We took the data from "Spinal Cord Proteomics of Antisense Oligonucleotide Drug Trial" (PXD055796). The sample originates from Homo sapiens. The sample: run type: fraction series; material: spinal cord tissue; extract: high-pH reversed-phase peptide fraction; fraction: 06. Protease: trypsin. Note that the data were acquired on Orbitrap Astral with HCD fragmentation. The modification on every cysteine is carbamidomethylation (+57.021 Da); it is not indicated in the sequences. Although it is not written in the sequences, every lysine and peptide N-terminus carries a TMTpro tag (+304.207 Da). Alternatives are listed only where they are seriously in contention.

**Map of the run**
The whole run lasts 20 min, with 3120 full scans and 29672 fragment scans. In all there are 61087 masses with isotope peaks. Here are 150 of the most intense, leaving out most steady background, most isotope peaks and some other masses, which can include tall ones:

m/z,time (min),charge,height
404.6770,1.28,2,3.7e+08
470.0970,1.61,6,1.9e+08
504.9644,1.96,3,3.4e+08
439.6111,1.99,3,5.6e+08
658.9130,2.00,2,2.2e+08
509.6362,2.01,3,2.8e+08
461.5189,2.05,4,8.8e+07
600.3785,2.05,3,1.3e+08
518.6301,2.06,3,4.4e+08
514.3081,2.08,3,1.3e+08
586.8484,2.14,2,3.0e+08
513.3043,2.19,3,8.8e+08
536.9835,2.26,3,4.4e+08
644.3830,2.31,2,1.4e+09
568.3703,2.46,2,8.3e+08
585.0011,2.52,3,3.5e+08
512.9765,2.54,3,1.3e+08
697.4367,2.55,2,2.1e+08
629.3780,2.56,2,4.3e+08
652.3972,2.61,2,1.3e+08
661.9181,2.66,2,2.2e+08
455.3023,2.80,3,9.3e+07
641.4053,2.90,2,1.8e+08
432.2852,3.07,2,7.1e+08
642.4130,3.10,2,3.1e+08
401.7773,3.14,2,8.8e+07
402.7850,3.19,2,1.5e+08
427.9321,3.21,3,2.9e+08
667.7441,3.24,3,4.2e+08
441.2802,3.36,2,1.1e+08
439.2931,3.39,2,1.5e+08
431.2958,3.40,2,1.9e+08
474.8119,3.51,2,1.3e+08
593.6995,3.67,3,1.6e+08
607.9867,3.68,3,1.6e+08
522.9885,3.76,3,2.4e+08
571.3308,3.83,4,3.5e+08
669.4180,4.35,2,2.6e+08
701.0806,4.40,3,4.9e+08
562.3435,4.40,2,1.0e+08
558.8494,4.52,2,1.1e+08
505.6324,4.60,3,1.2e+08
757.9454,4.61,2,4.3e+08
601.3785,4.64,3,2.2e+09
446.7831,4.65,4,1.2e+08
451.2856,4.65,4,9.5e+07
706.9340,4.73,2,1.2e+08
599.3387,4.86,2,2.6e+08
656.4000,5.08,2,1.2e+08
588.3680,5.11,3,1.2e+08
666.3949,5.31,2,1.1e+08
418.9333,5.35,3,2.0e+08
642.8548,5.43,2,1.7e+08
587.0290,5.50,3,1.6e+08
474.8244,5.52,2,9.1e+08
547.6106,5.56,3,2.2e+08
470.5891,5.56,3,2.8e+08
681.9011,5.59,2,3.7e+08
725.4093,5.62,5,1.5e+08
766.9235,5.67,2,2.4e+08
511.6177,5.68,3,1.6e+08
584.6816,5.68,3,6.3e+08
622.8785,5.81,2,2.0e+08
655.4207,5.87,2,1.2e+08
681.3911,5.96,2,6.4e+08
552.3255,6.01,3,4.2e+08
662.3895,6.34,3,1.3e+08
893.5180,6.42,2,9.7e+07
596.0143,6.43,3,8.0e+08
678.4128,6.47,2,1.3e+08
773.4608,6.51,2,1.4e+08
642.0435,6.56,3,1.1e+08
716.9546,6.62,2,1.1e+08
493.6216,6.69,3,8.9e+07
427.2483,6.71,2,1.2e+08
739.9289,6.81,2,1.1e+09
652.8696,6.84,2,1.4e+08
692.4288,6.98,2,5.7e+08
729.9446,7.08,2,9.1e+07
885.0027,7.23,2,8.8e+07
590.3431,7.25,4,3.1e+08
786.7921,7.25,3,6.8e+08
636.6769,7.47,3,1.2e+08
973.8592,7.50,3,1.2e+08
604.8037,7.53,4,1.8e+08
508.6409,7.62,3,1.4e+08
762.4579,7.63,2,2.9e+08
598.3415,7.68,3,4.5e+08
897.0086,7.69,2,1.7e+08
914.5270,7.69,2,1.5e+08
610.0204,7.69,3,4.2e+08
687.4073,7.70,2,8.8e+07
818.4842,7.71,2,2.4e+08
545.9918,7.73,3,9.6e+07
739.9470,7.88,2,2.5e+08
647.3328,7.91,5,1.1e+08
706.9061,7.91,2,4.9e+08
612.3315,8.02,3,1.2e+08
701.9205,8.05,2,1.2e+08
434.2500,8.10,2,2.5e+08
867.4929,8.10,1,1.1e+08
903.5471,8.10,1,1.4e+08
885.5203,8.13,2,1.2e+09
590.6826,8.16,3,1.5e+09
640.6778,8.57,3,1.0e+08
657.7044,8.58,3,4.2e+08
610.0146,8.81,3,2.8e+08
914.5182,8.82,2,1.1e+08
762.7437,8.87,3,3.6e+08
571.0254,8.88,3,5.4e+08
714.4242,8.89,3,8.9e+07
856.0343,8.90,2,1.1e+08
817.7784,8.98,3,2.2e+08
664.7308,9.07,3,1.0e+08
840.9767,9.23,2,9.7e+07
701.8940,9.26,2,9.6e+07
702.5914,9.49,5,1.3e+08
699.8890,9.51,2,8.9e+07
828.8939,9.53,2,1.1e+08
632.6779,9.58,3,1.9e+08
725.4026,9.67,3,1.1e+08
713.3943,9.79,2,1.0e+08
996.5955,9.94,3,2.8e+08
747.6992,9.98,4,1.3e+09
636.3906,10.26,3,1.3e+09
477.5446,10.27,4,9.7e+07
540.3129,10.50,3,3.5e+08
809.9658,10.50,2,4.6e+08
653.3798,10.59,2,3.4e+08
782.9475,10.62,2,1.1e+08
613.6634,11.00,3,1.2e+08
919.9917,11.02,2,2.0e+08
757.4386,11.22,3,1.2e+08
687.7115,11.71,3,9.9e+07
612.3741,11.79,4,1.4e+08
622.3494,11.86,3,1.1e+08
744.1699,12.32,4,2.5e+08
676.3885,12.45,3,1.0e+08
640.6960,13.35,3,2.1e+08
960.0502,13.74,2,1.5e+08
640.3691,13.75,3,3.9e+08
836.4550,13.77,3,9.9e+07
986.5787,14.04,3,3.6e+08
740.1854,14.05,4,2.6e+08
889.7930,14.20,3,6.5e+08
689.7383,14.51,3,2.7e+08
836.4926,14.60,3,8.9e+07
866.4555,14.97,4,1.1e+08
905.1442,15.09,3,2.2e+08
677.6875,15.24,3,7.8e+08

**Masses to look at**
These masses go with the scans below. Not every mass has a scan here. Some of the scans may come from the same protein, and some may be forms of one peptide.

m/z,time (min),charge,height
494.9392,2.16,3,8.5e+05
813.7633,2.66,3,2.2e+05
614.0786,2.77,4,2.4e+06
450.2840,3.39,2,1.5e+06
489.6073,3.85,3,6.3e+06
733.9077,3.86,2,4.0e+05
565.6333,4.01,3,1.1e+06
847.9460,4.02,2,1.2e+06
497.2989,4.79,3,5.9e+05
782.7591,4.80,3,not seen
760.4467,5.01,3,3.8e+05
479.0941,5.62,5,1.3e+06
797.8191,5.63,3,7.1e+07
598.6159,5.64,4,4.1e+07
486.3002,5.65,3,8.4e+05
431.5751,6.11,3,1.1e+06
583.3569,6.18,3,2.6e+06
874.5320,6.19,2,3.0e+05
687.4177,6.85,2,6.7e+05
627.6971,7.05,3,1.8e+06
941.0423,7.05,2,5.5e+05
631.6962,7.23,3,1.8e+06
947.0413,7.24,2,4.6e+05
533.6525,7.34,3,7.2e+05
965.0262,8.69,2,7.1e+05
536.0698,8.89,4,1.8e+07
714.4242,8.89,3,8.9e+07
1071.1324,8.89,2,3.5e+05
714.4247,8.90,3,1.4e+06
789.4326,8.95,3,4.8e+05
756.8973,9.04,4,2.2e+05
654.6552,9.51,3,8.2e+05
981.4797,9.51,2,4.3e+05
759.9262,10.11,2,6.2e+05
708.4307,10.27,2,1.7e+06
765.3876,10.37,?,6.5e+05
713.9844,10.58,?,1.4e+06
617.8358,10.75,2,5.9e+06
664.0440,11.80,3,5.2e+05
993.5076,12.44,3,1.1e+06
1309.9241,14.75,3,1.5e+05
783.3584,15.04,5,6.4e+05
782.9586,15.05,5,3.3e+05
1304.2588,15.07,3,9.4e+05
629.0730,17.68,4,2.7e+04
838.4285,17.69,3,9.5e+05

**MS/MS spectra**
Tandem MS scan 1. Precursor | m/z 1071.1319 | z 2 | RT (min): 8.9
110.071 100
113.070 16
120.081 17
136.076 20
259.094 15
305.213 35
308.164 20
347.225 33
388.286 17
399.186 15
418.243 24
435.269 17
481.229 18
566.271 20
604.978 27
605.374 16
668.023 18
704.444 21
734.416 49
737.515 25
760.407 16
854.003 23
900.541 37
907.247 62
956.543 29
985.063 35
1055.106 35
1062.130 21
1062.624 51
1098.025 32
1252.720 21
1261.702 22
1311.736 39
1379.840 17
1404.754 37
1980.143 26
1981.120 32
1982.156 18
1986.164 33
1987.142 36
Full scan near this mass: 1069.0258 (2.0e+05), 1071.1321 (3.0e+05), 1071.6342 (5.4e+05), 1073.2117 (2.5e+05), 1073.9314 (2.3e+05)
Top hit: KVQSLQDEVAFLR
P(correct): 90%
Peak identities:
120.081: immonium F
305.213: tag ion
418.243: y3-NH3
435.269: y3
605.374: y5
734.416: y6
737.515: b1
854.003: b10^2+
1062.130: precursor-H2O^2+
1062.624: precursor-NH3^2+
1404.754: y12

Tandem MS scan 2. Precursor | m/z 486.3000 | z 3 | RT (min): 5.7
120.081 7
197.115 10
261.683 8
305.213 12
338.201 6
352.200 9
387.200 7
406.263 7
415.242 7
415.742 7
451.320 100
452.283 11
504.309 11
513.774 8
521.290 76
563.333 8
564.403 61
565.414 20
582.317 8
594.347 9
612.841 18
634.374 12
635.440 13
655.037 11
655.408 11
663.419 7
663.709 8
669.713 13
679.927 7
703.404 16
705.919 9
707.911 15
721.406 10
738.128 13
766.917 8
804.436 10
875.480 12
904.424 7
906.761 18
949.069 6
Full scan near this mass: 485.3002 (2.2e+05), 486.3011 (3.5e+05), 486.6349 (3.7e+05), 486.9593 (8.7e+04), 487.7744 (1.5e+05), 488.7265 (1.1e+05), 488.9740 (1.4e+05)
Top hit: TDISTALK
P(correct): 99%
Peak identities:
305.213: tag ion
406.263: b1
451.320: y1
521.290: b2
564.403: y2
634.374: b3
635.440: y3
721.406: b4
804.436: b5-H2O
875.480: b6-H2O

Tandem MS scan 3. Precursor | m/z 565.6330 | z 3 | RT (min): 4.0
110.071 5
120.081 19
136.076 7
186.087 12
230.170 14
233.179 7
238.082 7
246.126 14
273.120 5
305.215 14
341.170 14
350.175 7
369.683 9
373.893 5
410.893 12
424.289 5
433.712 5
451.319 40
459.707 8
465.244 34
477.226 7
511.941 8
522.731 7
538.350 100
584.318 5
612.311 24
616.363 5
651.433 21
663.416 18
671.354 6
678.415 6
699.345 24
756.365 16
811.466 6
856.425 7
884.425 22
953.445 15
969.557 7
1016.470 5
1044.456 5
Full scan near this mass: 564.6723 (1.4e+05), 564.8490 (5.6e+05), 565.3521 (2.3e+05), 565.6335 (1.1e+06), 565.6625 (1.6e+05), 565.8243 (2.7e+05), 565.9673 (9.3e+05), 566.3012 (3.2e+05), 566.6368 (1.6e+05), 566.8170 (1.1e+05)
Top hit: CFSGQCISK
P(correct): 99%
Peak identities:
120.081: immonium F
186.087: int. GQ
273.120: int. SGQ
305.215: tag ion
451.319: y1
465.244: b1
538.350: y2
584.318: a2
612.311: b2
651.433: y3
671.354: a3
699.345: b3
756.365: b4
811.466: y4
856.425: a5
884.425: b5
1044.456: b6

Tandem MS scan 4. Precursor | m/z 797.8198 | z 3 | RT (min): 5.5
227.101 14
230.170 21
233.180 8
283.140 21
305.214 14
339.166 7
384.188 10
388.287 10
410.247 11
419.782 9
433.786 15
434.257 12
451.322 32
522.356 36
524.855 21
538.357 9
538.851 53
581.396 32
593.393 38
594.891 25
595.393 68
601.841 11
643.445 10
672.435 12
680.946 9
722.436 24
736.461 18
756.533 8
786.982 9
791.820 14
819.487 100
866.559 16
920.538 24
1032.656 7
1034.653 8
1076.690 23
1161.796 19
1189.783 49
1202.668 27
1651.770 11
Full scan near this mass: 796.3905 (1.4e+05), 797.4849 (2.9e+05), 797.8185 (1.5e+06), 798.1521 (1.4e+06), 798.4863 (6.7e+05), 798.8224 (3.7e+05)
Top hit: EKPLLPGQTPEAAK
P(correct): 99%
Peak identities:
227.101: int. PE
283.140: int. PGQ
305.214: tag ion
384.188: int. PGQT
410.247: y5^2+
433.786: b2^2+
434.257: b1
451.322: y1
522.356: y2
538.851: b4^2+
593.393: y3
595.393: b5^2+
601.841: y9^2+
643.445: int. KPL
672.435: b7^2+
722.436: y4
736.461: b8^2+
756.533: int. KPLL
786.982: b9^2+
791.820: precursor-H2O^3+
819.487: y5
866.559: b2
920.538: y6
1076.690: b4
1189.783: b5
1202.668: y9

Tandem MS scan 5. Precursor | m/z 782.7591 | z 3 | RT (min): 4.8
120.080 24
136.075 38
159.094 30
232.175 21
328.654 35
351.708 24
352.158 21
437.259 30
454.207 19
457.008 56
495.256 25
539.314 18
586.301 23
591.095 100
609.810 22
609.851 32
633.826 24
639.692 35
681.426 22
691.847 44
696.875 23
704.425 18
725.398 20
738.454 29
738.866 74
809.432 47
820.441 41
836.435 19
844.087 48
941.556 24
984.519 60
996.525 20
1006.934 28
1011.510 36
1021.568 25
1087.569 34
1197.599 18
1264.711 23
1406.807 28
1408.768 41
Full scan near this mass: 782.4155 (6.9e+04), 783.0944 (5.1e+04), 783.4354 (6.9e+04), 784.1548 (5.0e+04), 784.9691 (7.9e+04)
Top hit: no confident match

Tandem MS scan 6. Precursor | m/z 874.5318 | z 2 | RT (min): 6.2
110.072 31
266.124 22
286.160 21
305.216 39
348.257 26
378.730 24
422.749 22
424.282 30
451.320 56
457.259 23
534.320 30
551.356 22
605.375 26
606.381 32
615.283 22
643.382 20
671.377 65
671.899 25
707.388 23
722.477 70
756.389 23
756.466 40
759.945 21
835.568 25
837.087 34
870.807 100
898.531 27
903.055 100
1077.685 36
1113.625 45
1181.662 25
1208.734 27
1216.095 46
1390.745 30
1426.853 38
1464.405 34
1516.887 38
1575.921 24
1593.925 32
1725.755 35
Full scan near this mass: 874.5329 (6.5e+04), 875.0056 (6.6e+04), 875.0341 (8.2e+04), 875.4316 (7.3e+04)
Top hit: TGAHLELSLAK
P(correct): 99%
Peak identities:
110.072: immonium H
266.124: int. GAH
305.216: tag ion
451.320: y1
457.259: b6^2+
534.320: b3
643.382: y9^2+
671.377: b4
671.899: y10^2+
722.477: y4
835.568: y5
1077.685: y7
1113.625: b8

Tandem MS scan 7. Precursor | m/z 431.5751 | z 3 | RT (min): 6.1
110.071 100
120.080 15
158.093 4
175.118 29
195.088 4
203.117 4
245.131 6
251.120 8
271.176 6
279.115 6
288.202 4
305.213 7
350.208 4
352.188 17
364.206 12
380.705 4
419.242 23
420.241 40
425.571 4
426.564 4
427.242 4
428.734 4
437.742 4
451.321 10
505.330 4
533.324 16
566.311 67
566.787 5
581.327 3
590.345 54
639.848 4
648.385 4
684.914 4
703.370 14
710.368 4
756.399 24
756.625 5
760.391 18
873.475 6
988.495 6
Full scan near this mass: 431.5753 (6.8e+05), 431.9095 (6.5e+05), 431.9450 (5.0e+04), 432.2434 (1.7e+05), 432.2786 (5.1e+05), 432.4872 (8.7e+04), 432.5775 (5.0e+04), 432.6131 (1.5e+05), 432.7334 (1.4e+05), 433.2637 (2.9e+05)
Top hit: DLGHFMLR
P(correct): 99%
Peak identities:
110.071: immonium H
120.080: immonium F
158.093: y1-NH3
175.118: y1
195.088: int. GH
245.131: int. ML
251.120: int. FM-CO
271.176: y2-NH3
279.115: int. FM
288.202: y2
305.213: tag ion
352.188: y5^2+
364.206: b4^2+
419.242: y3
420.241: b1
425.571: precursor-H2O^3+
428.734: b5-H2O^2+
437.742: b5^2+
505.330: a2
533.324: b2
566.311: y4
590.345: b3
703.370: y5
760.391: y6
873.475: y7

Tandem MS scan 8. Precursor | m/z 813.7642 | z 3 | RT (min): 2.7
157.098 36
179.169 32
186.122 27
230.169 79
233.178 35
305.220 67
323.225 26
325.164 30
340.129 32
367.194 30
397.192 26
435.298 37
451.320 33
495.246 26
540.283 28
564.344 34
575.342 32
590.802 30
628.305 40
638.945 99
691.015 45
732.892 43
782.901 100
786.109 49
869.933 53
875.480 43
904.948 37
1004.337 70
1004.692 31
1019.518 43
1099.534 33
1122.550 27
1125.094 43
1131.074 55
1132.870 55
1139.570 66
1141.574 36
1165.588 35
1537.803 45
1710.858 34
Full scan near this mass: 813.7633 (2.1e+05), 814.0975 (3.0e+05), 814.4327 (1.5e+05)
Top hit: SQSWSRGSPSTVSSSYK
P(correct): 90%
Peak identities:
451.320: y1
590.802: b8^2+
782.901: b12^2+
869.933: b14^2+
875.480: y5
1019.518: b6-NH3

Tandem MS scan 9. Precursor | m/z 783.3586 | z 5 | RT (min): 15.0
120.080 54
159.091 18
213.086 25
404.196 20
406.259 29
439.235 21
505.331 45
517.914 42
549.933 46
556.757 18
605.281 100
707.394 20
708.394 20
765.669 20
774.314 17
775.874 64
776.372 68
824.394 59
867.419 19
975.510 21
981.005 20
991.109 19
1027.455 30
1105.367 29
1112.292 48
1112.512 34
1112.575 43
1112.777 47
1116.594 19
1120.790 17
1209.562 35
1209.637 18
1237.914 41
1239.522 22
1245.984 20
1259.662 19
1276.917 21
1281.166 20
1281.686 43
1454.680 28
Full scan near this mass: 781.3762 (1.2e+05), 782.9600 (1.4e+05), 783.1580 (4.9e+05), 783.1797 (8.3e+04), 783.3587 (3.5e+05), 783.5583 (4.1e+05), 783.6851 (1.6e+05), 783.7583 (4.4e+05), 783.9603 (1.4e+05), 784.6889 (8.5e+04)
Top hit: TVSDCCPDFWDFCLGVPPPFPPIQGCMHGGR picked at isotope +2
P(correct): 90%
Peak identities:
120.080: immonium F
159.091: immonium W
213.086: int. PD
406.259: b1
439.235: int. PPPF
505.331: b2
549.933: y15^3+
556.757: y10^2+
605.281: y11^2+
707.394: b4
708.394: b4 iso1
774.314: y7
775.874: y14^2+
776.372: y14^2+ iso1
824.394: y15^2+
867.419: b5
1027.455: b6
1112.512: y10
1209.562: y11
1239.522: b8

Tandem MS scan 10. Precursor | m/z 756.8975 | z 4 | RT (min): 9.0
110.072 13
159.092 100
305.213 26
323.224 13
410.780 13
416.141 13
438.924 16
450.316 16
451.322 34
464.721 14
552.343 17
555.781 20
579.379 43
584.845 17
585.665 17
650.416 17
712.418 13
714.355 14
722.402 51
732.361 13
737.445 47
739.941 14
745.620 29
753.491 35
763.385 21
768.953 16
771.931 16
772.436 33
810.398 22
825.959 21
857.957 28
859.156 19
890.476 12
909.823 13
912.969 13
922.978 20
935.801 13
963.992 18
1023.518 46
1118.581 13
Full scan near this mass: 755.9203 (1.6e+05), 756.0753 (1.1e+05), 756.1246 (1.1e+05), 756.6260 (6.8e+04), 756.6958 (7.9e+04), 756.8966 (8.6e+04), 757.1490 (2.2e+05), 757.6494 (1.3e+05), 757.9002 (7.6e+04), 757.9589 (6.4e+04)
Top hit: M(+15.99)KPWFEVGDENSGWSAQK
P(correct): 90%
Peak identities:
159.092: immonium W
305.213: tag ion
416.141: int. GDEN
451.322: y1
579.379: y2
650.416: y3
722.402: b6^2+
737.445: y4
771.931: b7^2+
857.957: b9^2+

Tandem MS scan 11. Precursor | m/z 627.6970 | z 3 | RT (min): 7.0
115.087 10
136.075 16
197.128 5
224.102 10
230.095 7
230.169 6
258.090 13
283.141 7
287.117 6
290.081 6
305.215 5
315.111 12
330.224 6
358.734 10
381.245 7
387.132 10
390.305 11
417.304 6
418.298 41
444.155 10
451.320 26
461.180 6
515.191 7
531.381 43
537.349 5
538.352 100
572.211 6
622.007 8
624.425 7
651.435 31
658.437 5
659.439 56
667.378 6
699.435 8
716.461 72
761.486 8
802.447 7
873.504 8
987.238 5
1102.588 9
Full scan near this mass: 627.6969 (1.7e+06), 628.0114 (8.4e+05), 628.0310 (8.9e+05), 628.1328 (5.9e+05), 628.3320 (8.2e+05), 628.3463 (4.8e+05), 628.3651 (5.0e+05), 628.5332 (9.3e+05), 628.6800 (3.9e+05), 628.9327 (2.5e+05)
Top hit: ILQGPCEQISK
P(correct): 99%
Peak identities:
230.095: int. PC-CO
258.090: int. PC
283.141: int. QGP
290.081: int. CE
305.215: tag ion
315.111: int. GPC
381.245: y4-H2O^2+
387.132: int. PCE
390.305: a1
418.298: b1
444.155: int. GPCE
451.320: y1
515.191: int. PCEQ
531.381: b2
538.352: y2
651.435: y3
659.439: b3
699.435: b4-NH3
716.461: b4
761.486: y4-H2O
1102.588: b7

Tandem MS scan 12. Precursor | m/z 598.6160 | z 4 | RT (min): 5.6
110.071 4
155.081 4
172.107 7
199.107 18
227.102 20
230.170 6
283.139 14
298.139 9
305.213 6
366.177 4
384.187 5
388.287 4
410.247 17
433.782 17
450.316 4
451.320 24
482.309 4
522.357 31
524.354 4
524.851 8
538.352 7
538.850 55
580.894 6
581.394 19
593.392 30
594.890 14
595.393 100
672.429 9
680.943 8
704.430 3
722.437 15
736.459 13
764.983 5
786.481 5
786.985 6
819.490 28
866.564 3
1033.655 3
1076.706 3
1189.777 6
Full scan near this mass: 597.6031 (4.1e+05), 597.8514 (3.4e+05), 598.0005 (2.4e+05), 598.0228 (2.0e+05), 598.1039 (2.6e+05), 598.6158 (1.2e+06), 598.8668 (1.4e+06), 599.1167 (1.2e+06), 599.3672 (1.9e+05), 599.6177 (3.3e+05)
Same neutral mass as scan 4, at another charge and at about the same time. Shared peaks include scan 4's b8^2+, b9^2+, y1, y2, y3, y4, y5 and y5^2+.
Top hit: EKPLLPGQTPEAAK
P(correct): 99%
Peak identities:
155.081: int. PG
199.107: int. TP
227.102: int. PE
283.139: int. PGQ
298.139: int. PEA
305.213: tag ion
384.187: int. PGQT
410.247: y5^2+
433.782: b2^2+
451.320: y1
482.309: b3^2+
522.357: y2
538.850: b4^2+
593.392: y3
595.393: b5^2+
672.429: b7^2+
704.430: y4-H2O
722.437: y4
736.459: b8^2+
786.985: b9^2+
819.490: y5
866.564: b2
1076.706: b4
1189.777: b5

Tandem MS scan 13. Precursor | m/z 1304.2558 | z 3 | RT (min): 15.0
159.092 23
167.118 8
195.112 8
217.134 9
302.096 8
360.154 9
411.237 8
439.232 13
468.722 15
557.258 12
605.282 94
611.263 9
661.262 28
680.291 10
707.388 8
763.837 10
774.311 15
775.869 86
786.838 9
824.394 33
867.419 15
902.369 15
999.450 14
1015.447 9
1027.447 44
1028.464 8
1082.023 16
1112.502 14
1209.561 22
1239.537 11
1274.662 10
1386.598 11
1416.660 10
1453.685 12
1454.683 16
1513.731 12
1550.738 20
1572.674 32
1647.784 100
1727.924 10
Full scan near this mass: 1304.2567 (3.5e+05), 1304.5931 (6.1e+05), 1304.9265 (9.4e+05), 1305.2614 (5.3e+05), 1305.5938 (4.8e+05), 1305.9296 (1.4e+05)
Top hit: TVSDCCPDFWDFCLGVPPPFPPIQGCMHGGR
P(correct): 99%
Peak identities:
159.092: immonium W
167.118: int. PP-CO
195.112: int. PP
360.154: int. PDF
439.232: int. PPPF
557.258: y5
605.282: y11^2+
661.262: int. PDFWD
707.388: b4
774.311: y7
775.869: y14^2+
824.394: y15^2+
867.419: b5
902.369: y8
999.450: a6
1015.447: y9
1027.447: b6
1112.502: y10
1209.561: y11
1239.537: b8
1386.598: b9
1453.685: y13
1454.683: y13 iso1
1550.738: y14
1572.674: b10
1647.784: y15

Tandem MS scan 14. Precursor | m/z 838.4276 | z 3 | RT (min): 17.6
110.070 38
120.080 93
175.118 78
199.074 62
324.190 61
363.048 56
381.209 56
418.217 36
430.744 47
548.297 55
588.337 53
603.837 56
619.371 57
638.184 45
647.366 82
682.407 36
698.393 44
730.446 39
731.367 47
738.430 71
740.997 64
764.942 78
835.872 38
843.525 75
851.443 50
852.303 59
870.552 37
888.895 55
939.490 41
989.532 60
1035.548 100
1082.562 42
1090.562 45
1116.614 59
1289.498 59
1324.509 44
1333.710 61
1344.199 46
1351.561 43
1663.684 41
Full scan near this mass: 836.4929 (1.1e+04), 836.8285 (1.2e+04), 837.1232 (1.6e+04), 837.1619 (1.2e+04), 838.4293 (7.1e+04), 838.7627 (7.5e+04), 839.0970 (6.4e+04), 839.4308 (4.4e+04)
Top hit: ENVNVEEMFNCITELVLR
P(correct): 90%
Peak identities:
120.080: immonium F
175.118: y1
548.297: b2
619.371: a3
647.366: b3
730.446: y6
843.525: y7

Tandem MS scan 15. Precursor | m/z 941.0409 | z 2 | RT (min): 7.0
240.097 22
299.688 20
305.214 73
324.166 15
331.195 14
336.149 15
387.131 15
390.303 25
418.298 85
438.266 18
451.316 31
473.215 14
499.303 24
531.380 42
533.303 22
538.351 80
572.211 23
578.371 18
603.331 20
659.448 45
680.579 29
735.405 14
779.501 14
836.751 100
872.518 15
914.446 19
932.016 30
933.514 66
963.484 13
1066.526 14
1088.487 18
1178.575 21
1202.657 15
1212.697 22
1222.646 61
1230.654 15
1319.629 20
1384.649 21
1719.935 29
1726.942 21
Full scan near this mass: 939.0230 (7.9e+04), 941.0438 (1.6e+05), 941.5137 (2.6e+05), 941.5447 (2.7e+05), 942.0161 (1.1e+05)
Same neutral mass as scan 11, in a different charge state and at about the same time. Shared peaks include that scan's b1, b2, b3, y1 and y2.
Top hit: ILQGPCEQISK
P(correct): 98%
Peak identities:
305.214: tag ion
387.131: int. PCE
390.303: a1
418.298: b1
451.316: y1
531.380: b2
538.351: y2
659.448: b3
779.501: y4
1202.657: a8
1222.646: y8
1230.654: b8

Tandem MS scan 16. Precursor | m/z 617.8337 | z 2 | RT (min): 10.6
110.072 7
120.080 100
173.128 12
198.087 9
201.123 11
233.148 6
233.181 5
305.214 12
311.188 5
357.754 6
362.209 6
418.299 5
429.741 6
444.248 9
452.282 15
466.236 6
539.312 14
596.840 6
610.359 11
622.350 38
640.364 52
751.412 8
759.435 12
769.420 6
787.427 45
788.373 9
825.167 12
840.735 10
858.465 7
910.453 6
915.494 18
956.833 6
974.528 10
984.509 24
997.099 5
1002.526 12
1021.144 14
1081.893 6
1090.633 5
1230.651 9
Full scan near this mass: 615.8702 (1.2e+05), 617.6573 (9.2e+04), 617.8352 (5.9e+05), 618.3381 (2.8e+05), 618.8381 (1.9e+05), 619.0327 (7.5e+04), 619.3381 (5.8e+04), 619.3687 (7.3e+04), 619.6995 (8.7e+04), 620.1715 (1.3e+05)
Top hit: FSTFAGSIT
P(correct): 99%
Peak identities:
120.080: immonium F
173.128: int. SI-CO
201.123: int. SI
233.148: y2
305.214: tag ion
452.282: b1
539.312: b2
622.350: b3-H2O
640.364: b3
759.435: a4
769.420: b4-H2O
787.427: b4
858.465: b5
915.494: b6
974.528: a7
984.509: b7-H2O
1002.526: b7

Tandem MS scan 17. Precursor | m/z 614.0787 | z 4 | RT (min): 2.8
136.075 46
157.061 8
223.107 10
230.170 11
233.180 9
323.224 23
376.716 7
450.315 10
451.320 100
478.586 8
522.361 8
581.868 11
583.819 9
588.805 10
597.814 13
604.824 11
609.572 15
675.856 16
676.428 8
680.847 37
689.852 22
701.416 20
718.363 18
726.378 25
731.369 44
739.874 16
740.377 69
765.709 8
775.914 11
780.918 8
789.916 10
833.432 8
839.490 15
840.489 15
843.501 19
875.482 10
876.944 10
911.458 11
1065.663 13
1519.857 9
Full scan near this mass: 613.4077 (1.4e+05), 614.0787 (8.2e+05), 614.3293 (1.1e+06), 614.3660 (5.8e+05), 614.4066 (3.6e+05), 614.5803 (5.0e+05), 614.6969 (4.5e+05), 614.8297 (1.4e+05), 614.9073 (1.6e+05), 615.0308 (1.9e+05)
Top hit: SQSWSR(+14.02)GSPSTVSSSYK
P(correct): 35%
Peak identities:
136.075: immonium Y
451.320: y1
588.805: b8-H2O^2+
597.814: b8^2+
609.572: precursor-H2O^4+
680.847: b10-H2O^2+
689.852: b10^2+
701.416: y3
731.369: b11-H2O^2+
740.377: b11^2+
780.918: b12-H2O^2+
789.916: b12^2+
833.432: b13^2+
875.482: y5
876.944: b14^2+
911.458: b15-H2O^2+

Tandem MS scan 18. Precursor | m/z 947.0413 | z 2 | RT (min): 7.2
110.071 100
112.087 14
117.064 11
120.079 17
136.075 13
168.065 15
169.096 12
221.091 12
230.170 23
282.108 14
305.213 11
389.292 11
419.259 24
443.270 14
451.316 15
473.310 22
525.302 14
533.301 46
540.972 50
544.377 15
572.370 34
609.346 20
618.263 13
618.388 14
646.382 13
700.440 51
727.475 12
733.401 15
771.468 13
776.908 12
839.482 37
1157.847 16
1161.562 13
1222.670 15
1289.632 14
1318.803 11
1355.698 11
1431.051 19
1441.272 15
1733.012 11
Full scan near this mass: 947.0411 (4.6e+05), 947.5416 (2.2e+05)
Top hit: PAVQAPWSTAEK
P(correct): 99%
Peak identities:
305.213: tag ion
451.316: y1
473.310: b2
544.377: a3
572.370: b3
700.440: b4
771.468: b5
839.482: y5

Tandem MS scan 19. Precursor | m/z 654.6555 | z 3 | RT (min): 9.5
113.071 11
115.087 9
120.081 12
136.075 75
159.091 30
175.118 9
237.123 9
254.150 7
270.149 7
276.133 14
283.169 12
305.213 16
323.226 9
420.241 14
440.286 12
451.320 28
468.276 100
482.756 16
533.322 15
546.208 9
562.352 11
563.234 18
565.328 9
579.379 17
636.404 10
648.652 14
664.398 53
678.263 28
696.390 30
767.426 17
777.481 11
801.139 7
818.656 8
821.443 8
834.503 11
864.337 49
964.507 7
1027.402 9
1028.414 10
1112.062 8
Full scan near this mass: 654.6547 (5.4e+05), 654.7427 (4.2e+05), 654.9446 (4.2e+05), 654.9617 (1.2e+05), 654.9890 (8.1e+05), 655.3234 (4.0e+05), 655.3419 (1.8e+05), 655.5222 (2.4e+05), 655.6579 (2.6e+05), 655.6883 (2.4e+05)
Top hit: YPVLGTYWDNCNR
P(correct): 99%
Peak identities:
136.075: immonium Y
159.091: immonium W
175.118: y1
305.213: tag ion
440.286: a1
468.276: b1
546.208: y4-NH3
563.234: y4
565.328: b2
636.404: a3
648.652: precursor-H2O^3+
664.398: b3
678.263: y5
777.481: b4
834.503: b5
864.337: y6
1027.402: y7
1028.414: y7 iso1

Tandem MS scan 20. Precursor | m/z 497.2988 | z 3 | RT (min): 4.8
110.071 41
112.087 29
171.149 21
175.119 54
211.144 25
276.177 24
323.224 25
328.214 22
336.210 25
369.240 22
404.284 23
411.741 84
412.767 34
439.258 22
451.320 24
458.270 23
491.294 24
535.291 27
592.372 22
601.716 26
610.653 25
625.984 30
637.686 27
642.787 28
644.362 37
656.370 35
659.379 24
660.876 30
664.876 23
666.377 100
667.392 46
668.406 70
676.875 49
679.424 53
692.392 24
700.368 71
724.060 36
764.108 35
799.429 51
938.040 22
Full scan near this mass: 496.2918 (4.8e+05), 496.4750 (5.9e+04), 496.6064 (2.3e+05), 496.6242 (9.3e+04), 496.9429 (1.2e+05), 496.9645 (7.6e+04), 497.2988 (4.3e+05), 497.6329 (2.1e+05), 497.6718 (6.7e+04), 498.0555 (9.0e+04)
Top hit: VFDRPLPVSR
P(correct): 98%
Peak identities:
112.087: immonium R-NH3
175.119: y1
404.284: b1
411.741: b4^2+
458.270: y4
491.294: precursor-H2O^3+
535.291: y9-NH3^2+
666.377: b3
668.406: y6

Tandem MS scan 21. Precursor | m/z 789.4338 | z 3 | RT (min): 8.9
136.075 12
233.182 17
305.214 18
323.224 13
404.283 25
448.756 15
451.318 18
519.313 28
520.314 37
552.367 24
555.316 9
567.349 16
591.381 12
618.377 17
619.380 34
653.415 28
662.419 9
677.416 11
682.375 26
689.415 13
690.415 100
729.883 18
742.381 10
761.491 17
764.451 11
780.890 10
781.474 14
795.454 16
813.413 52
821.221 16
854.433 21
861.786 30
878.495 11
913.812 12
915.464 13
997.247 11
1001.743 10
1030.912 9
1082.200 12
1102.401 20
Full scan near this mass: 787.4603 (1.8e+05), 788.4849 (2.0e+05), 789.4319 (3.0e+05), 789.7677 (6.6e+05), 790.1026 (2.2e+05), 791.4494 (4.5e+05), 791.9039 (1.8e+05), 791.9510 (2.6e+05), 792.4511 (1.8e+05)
Top hit: VYDITNVNSFQQTTK
P(correct): 99%
Peak identities:
136.075: immonium Y
305.214: tag ion
404.283: b1
451.318: y1
552.367: y2
567.349: b2
653.415: y3
682.375: b3
764.451: y4-NH3
781.474: y4
795.454: b4
878.495: b5-H2O

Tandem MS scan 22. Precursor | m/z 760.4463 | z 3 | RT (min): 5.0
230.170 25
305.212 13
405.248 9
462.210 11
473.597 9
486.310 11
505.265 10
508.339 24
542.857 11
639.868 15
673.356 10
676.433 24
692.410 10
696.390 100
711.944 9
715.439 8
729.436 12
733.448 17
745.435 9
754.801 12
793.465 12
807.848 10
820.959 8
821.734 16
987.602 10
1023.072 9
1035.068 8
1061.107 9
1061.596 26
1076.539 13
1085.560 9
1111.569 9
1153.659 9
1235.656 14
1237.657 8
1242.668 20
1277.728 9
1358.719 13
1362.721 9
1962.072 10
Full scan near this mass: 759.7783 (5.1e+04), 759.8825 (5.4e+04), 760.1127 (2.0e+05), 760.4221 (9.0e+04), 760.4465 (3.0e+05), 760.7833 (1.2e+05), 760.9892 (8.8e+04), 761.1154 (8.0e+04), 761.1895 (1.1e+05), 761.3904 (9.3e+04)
Top hit: YAKLTEAAEQNK picked at isotope +1
P(correct): 40%
Peak identities:
305.212: tag ion
486.310: b3^2+
542.857: b4^2+
793.465: b9^2+
1076.539: y7-NH3

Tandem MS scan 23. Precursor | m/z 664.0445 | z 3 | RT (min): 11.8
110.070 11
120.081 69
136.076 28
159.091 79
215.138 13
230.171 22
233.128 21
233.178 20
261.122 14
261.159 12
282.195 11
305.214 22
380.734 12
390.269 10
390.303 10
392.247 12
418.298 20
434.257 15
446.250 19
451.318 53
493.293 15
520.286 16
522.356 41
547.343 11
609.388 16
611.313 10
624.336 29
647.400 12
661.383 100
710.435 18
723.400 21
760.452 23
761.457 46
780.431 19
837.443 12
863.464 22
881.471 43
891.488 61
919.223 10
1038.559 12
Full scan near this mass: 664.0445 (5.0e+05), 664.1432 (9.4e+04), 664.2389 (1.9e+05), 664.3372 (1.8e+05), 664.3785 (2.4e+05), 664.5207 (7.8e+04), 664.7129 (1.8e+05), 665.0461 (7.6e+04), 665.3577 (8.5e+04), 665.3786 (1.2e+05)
Top hit: ELNVMFIETSAK
P(correct): 99%
Peak identities:
120.081: immonium F
261.159: int. FI
305.214: tag ion
434.257: b1
451.318: y1
522.356: y2
547.343: b2
609.388: y3
661.383: b3
710.435: y4
760.452: b4
891.488: b5
1038.559: b6

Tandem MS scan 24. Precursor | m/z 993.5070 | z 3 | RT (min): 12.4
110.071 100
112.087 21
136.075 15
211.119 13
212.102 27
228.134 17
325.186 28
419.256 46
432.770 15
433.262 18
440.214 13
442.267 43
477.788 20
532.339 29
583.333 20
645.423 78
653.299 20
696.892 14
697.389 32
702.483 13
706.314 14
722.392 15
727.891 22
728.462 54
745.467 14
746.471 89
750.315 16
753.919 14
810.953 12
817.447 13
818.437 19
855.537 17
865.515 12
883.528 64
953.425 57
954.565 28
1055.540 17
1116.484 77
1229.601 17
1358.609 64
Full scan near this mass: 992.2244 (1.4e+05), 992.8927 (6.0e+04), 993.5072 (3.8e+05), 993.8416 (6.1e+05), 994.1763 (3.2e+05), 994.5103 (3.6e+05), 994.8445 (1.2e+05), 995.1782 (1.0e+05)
Top hit: NIITHAPNLDNIELYWNSYNNR
P(correct): 99%
Peak identities:
110.071: immonium H
112.087: immonium R-NH3
136.075: immonium Y
212.102: int. PN
228.134: int. NL
325.186: int. PNL
419.256: b1
433.262: b5-H2O^2+
440.214: int. PNLD
442.267: b5^2+
477.788: b6^2+
532.339: b2
583.333: b8^2+
645.423: b3
653.299: y5
697.389: b10^2+
728.462: b4-H2O
746.471: b4
750.315: y6-NH3
810.953: b12^2+
855.537: a5
865.515: b5-H2O
883.528: b5
953.425: y7
954.565: b6
1116.484: y8
1358.609: y10

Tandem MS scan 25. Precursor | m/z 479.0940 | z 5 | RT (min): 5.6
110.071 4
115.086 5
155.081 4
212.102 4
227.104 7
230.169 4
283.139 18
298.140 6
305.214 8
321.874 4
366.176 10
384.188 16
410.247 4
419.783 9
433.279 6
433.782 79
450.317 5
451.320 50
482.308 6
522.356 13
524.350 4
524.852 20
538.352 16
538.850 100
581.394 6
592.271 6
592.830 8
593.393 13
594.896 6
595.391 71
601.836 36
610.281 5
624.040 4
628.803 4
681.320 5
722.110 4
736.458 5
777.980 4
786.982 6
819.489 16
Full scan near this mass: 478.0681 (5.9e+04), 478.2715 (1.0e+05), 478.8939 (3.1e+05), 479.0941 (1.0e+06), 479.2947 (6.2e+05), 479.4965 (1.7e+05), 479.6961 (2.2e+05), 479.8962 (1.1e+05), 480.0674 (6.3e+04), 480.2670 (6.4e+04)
The same neutral mass as scan 12, in a different charge state and at about the same time. Shared peaks include scan 12's b5^2+, b8^2+, b9^2+, y1, y2, y3, y5 and y5^2+.
Top hit: EKPLLPGQTPEAAK
P(correct): 99%
Peak identities:
155.081: int. PG
227.104: int. PE
283.139: int. PGQ
298.140: int. PEA
305.214: tag ion
384.188: int. PGQT
410.247: y5^2+
433.782: b2^2+
451.320: y1
482.308: b3^2+
522.356: y2
538.850: b4^2+
592.830: y9-H2O^2+
593.393: y3
595.391: b5^2+
601.836: y9^2+
610.281: int. PGQTPE
736.458: b8^2+
777.980: b9-H2O^2+
786.982: b9^2+
819.489: y5

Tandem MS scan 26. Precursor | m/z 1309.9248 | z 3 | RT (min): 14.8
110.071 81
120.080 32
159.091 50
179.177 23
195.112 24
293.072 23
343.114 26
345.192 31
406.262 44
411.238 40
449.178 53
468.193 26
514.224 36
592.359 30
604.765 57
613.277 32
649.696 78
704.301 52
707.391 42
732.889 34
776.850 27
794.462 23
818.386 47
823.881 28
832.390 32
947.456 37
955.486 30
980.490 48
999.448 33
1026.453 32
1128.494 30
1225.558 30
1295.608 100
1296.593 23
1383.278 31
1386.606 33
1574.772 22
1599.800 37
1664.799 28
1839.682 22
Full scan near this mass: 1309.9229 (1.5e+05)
Top hit: TVSDCCPDFWDFCLGVPPPFPPIQGCM(+15.99)HGGR picked at isotope +1
P(correct): 55%
Peak identities:
110.071: immonium H
120.080: immonium F
159.091: immonium W
406.262: b1
449.178: int. DFW
592.359: b3
604.765: y11-NH3^2+
613.277: y11^2+
707.391: b4
823.881: y15-NH3^2+
832.390: y15^2+
1128.494: y10
1225.558: y11
1386.606: b9

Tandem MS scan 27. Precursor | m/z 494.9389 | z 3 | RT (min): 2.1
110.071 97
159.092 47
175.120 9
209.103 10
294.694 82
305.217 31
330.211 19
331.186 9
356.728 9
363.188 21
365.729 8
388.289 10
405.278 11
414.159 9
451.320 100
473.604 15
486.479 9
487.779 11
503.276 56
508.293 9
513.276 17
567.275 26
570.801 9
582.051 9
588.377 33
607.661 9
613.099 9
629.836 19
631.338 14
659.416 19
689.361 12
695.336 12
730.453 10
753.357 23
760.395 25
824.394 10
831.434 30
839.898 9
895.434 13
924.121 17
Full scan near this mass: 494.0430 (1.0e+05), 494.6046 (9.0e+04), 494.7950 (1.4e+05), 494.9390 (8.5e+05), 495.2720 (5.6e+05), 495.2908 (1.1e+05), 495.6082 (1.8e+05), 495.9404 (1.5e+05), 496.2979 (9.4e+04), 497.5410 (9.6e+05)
Top hit: M(+15.99)DWAAHK
P(correct): 98%
Peak identities:
110.071: immonium H
159.092: immonium W
209.103: int. AH
294.694: y2^2+
305.217: tag ion
330.211: y3^2+
365.729: y4^2+
451.320: y1
473.604: precursor-CH4SO^3+
503.276: b2-CH4SO
567.275: b2
588.377: y2
659.416: y3
689.361: b3-CH4SO
730.453: y4
753.357: b3
760.395: b4-CH4SO
824.394: b4
831.434: b5-CH4SO
895.434: b5

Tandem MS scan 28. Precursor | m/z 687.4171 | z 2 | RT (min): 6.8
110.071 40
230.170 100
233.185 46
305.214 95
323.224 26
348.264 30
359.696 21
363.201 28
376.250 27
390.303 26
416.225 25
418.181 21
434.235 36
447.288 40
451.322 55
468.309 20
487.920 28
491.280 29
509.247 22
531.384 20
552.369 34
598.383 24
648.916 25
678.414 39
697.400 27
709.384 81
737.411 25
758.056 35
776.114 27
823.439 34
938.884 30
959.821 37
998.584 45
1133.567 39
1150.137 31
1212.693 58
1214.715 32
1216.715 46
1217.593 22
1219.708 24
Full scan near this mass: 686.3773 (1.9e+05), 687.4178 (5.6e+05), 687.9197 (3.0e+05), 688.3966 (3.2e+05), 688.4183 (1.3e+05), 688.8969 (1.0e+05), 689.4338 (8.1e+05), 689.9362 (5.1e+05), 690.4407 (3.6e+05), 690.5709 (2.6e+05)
Top hit: not identified

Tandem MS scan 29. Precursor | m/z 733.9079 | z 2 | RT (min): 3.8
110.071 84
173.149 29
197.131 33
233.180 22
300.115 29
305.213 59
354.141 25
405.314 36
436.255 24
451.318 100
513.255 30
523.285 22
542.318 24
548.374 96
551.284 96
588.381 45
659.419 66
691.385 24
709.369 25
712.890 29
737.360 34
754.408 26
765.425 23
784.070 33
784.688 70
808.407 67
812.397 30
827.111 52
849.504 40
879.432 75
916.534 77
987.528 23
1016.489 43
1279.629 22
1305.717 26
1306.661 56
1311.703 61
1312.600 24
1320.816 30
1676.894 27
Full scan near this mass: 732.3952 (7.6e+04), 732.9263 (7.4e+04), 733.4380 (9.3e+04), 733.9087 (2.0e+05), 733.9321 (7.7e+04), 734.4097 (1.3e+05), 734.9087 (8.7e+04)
Relative to scan 27, the neutral mass is about 15.99 Da lighter. The peaks in common include scan 27's y1, y2 and y3. Shifted by that mass: that scan's b2 to 551.284, b3 to 737.360, b4 to 808.407, b5 to 879.432.
Top hit: MDWAAHK
P(correct): 99%
Peak identities:
110.071: immonium H
305.213: tag ion
436.255: b1
451.318: y1
523.285: a2
551.284: b2
588.381: y2
659.419: y3
709.369: a3
737.360: b3
808.407: b4
879.432: b5
916.534: y5
1016.489: b6

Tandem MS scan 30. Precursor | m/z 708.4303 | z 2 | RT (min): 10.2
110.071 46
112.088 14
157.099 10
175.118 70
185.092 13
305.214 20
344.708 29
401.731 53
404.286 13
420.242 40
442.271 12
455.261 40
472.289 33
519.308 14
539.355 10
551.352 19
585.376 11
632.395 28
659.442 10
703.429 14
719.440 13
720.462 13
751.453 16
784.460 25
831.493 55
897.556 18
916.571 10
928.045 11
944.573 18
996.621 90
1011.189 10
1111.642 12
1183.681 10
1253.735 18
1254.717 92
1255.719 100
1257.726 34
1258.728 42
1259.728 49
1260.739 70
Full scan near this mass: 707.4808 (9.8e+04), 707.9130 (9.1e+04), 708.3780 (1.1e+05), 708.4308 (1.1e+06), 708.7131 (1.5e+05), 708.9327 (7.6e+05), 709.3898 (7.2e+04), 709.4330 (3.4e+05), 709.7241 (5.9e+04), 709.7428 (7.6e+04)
Top hit: DVLAQLPSLR
P(correct): 99%
Peak identities:
112.088: immonium R-NH3
175.118: y1
305.214: tag ion
420.242: b1
455.261: y4-NH3
472.289: y4
519.308: b2
585.376: y5
632.395: b3
703.429: b4
784.460: y7
831.493: b5
897.556: y8
944.573: b6
996.621: y9
1111.642: b8-NH3

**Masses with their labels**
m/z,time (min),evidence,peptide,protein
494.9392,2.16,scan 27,M(+15.99)DWAAHK,NDRG2
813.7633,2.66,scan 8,SQSWSRGSPSTVSSSYK,NEFM
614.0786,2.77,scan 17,SQSWSR(+14.02)GSPSTVSSSYK (only a guess),"NEFM, if the peptide is right"
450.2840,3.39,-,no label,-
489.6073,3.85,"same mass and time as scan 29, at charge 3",MDWAAHK,NDRG2
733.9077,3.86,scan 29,MDWAAHK,NDRG2
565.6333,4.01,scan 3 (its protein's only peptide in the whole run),CFSGQCISK,C7 (rests on one peptide)
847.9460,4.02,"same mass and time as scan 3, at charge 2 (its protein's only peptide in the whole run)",CFSGQCISK,C7 (rests on one peptide)
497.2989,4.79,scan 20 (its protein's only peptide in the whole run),VFDRPLPVSR,PSMA1 (rests on one peptide)
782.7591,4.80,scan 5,no label,-
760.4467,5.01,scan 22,YAKLTEAAEQNK picked at isotope +1 (only a guess),"NEFM, if the peptide is right"
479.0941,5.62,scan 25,EKPLLPGQTPEAAK,NDRG2
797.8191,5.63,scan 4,EKPLLPGQTPEAAK,NDRG2
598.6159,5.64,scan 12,EKPLLPGQTPEAAK,NDRG2
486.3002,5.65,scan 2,TDISTALK,NEFM
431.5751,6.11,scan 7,DLGHFMLR,BLVRB
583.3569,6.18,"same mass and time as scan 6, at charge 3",TGAHLELSLAK,HDLBP
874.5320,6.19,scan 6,TGAHLELSLAK,HDLBP
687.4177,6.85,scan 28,no label,-
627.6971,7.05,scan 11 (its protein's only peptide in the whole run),ILQGPCEQISK,RASSF2 (rests on one peptide)
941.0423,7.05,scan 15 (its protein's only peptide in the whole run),ILQGPCEQISK,RASSF2 (rests on one peptide)
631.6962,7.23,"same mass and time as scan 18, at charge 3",PAVQAPWSTAEK,ITSN1
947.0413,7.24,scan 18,PAVQAPWSTAEK,ITSN1
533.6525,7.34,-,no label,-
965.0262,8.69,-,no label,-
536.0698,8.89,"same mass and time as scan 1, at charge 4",KVQSLQDEVAFLR,NEFM
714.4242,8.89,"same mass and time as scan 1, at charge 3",KVQSLQDEVAFLR,NEFM
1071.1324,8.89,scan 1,KVQSLQDEVAFLR,NEFM
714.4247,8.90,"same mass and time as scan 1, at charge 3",KVQSLQDEVAFLR,NEFM
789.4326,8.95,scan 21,VYDITNVNSFQQTTK,RAB6A (or a close relative)
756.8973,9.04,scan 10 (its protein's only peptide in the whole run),M(+15.99)KPWFEVGDENSGWSAQK,USO1 (rests on one peptide)
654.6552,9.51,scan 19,YPVLGTYWDNCNR,TINAGL1
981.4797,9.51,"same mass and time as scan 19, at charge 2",YPVLGTYWDNCNR,TINAGL1
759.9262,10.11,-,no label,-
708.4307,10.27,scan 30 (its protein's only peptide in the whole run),DVLAQLPSLR,TPBG (rests on one peptide)
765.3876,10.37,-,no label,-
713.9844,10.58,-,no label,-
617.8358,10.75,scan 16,FSTFAGSIT,NEFM
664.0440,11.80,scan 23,ELNVMFIETSAK,RAB6A
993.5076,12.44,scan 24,NIITHAPNLDNIELYWNSYNNR,NDRG2
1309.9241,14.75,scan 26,TVSDCCPDFWDFCLGVPPPFPPIQGCM(+15.99)HGGR picked at isotope +1 (uncertain),"TINAGL1, if the peptide is right"
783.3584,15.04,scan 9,TVSDCCPDFWDFCLGVPPPFPPIQGCMHGGR picked at isotope +2,TINAGL1
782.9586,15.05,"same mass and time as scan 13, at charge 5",TVSDCCPDFWDFCLGVPPPFPPIQGCMHGGR,TINAGL1
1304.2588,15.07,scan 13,TVSDCCPDFWDFCLGVPPPFPPIQGCMHGGR,TINAGL1
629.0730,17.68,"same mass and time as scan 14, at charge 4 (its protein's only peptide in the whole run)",ENVNVEEMFNCITELVLR,RAB35 (rests on one peptide)
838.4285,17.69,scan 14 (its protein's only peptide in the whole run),ENVNVEEMFNCITELVLR,RAB35 (rests on one peptide)

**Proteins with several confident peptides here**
- Scans 1, 2, 8 and 16: 4 peptides of Neurofilament medium polypeptide (NEFM, P07197). These scans cover residues 37-53, 223-235, 264-271 and 412-420 of its 916 residues. Scans 17 and 22 may belong here too.
- Scans 4, 12, 24, 25, 27 and 29: 3 peptides of Protein NDRG2 (NDRG2, Q9UN36). These scans cover residues 12-25, 179-185 and 219-240 of its 371 residues.
- Scans 9, 13 and 19: 2 peptides of Tubulointerstitial nephritis antigen-like (TINAGL1, Q9GZM7). These scans cover residues 80-110 and 112-124 of its 467 residues. Scan 26 may belong here too.
- Scans 21 and 23: 2 peptides of Ras-related protein Rab-6A (RAB6A, P20340). These scans cover residues 92-106 and 147-158 of its 208 residues. 1 of the peptides could also come from a close relative.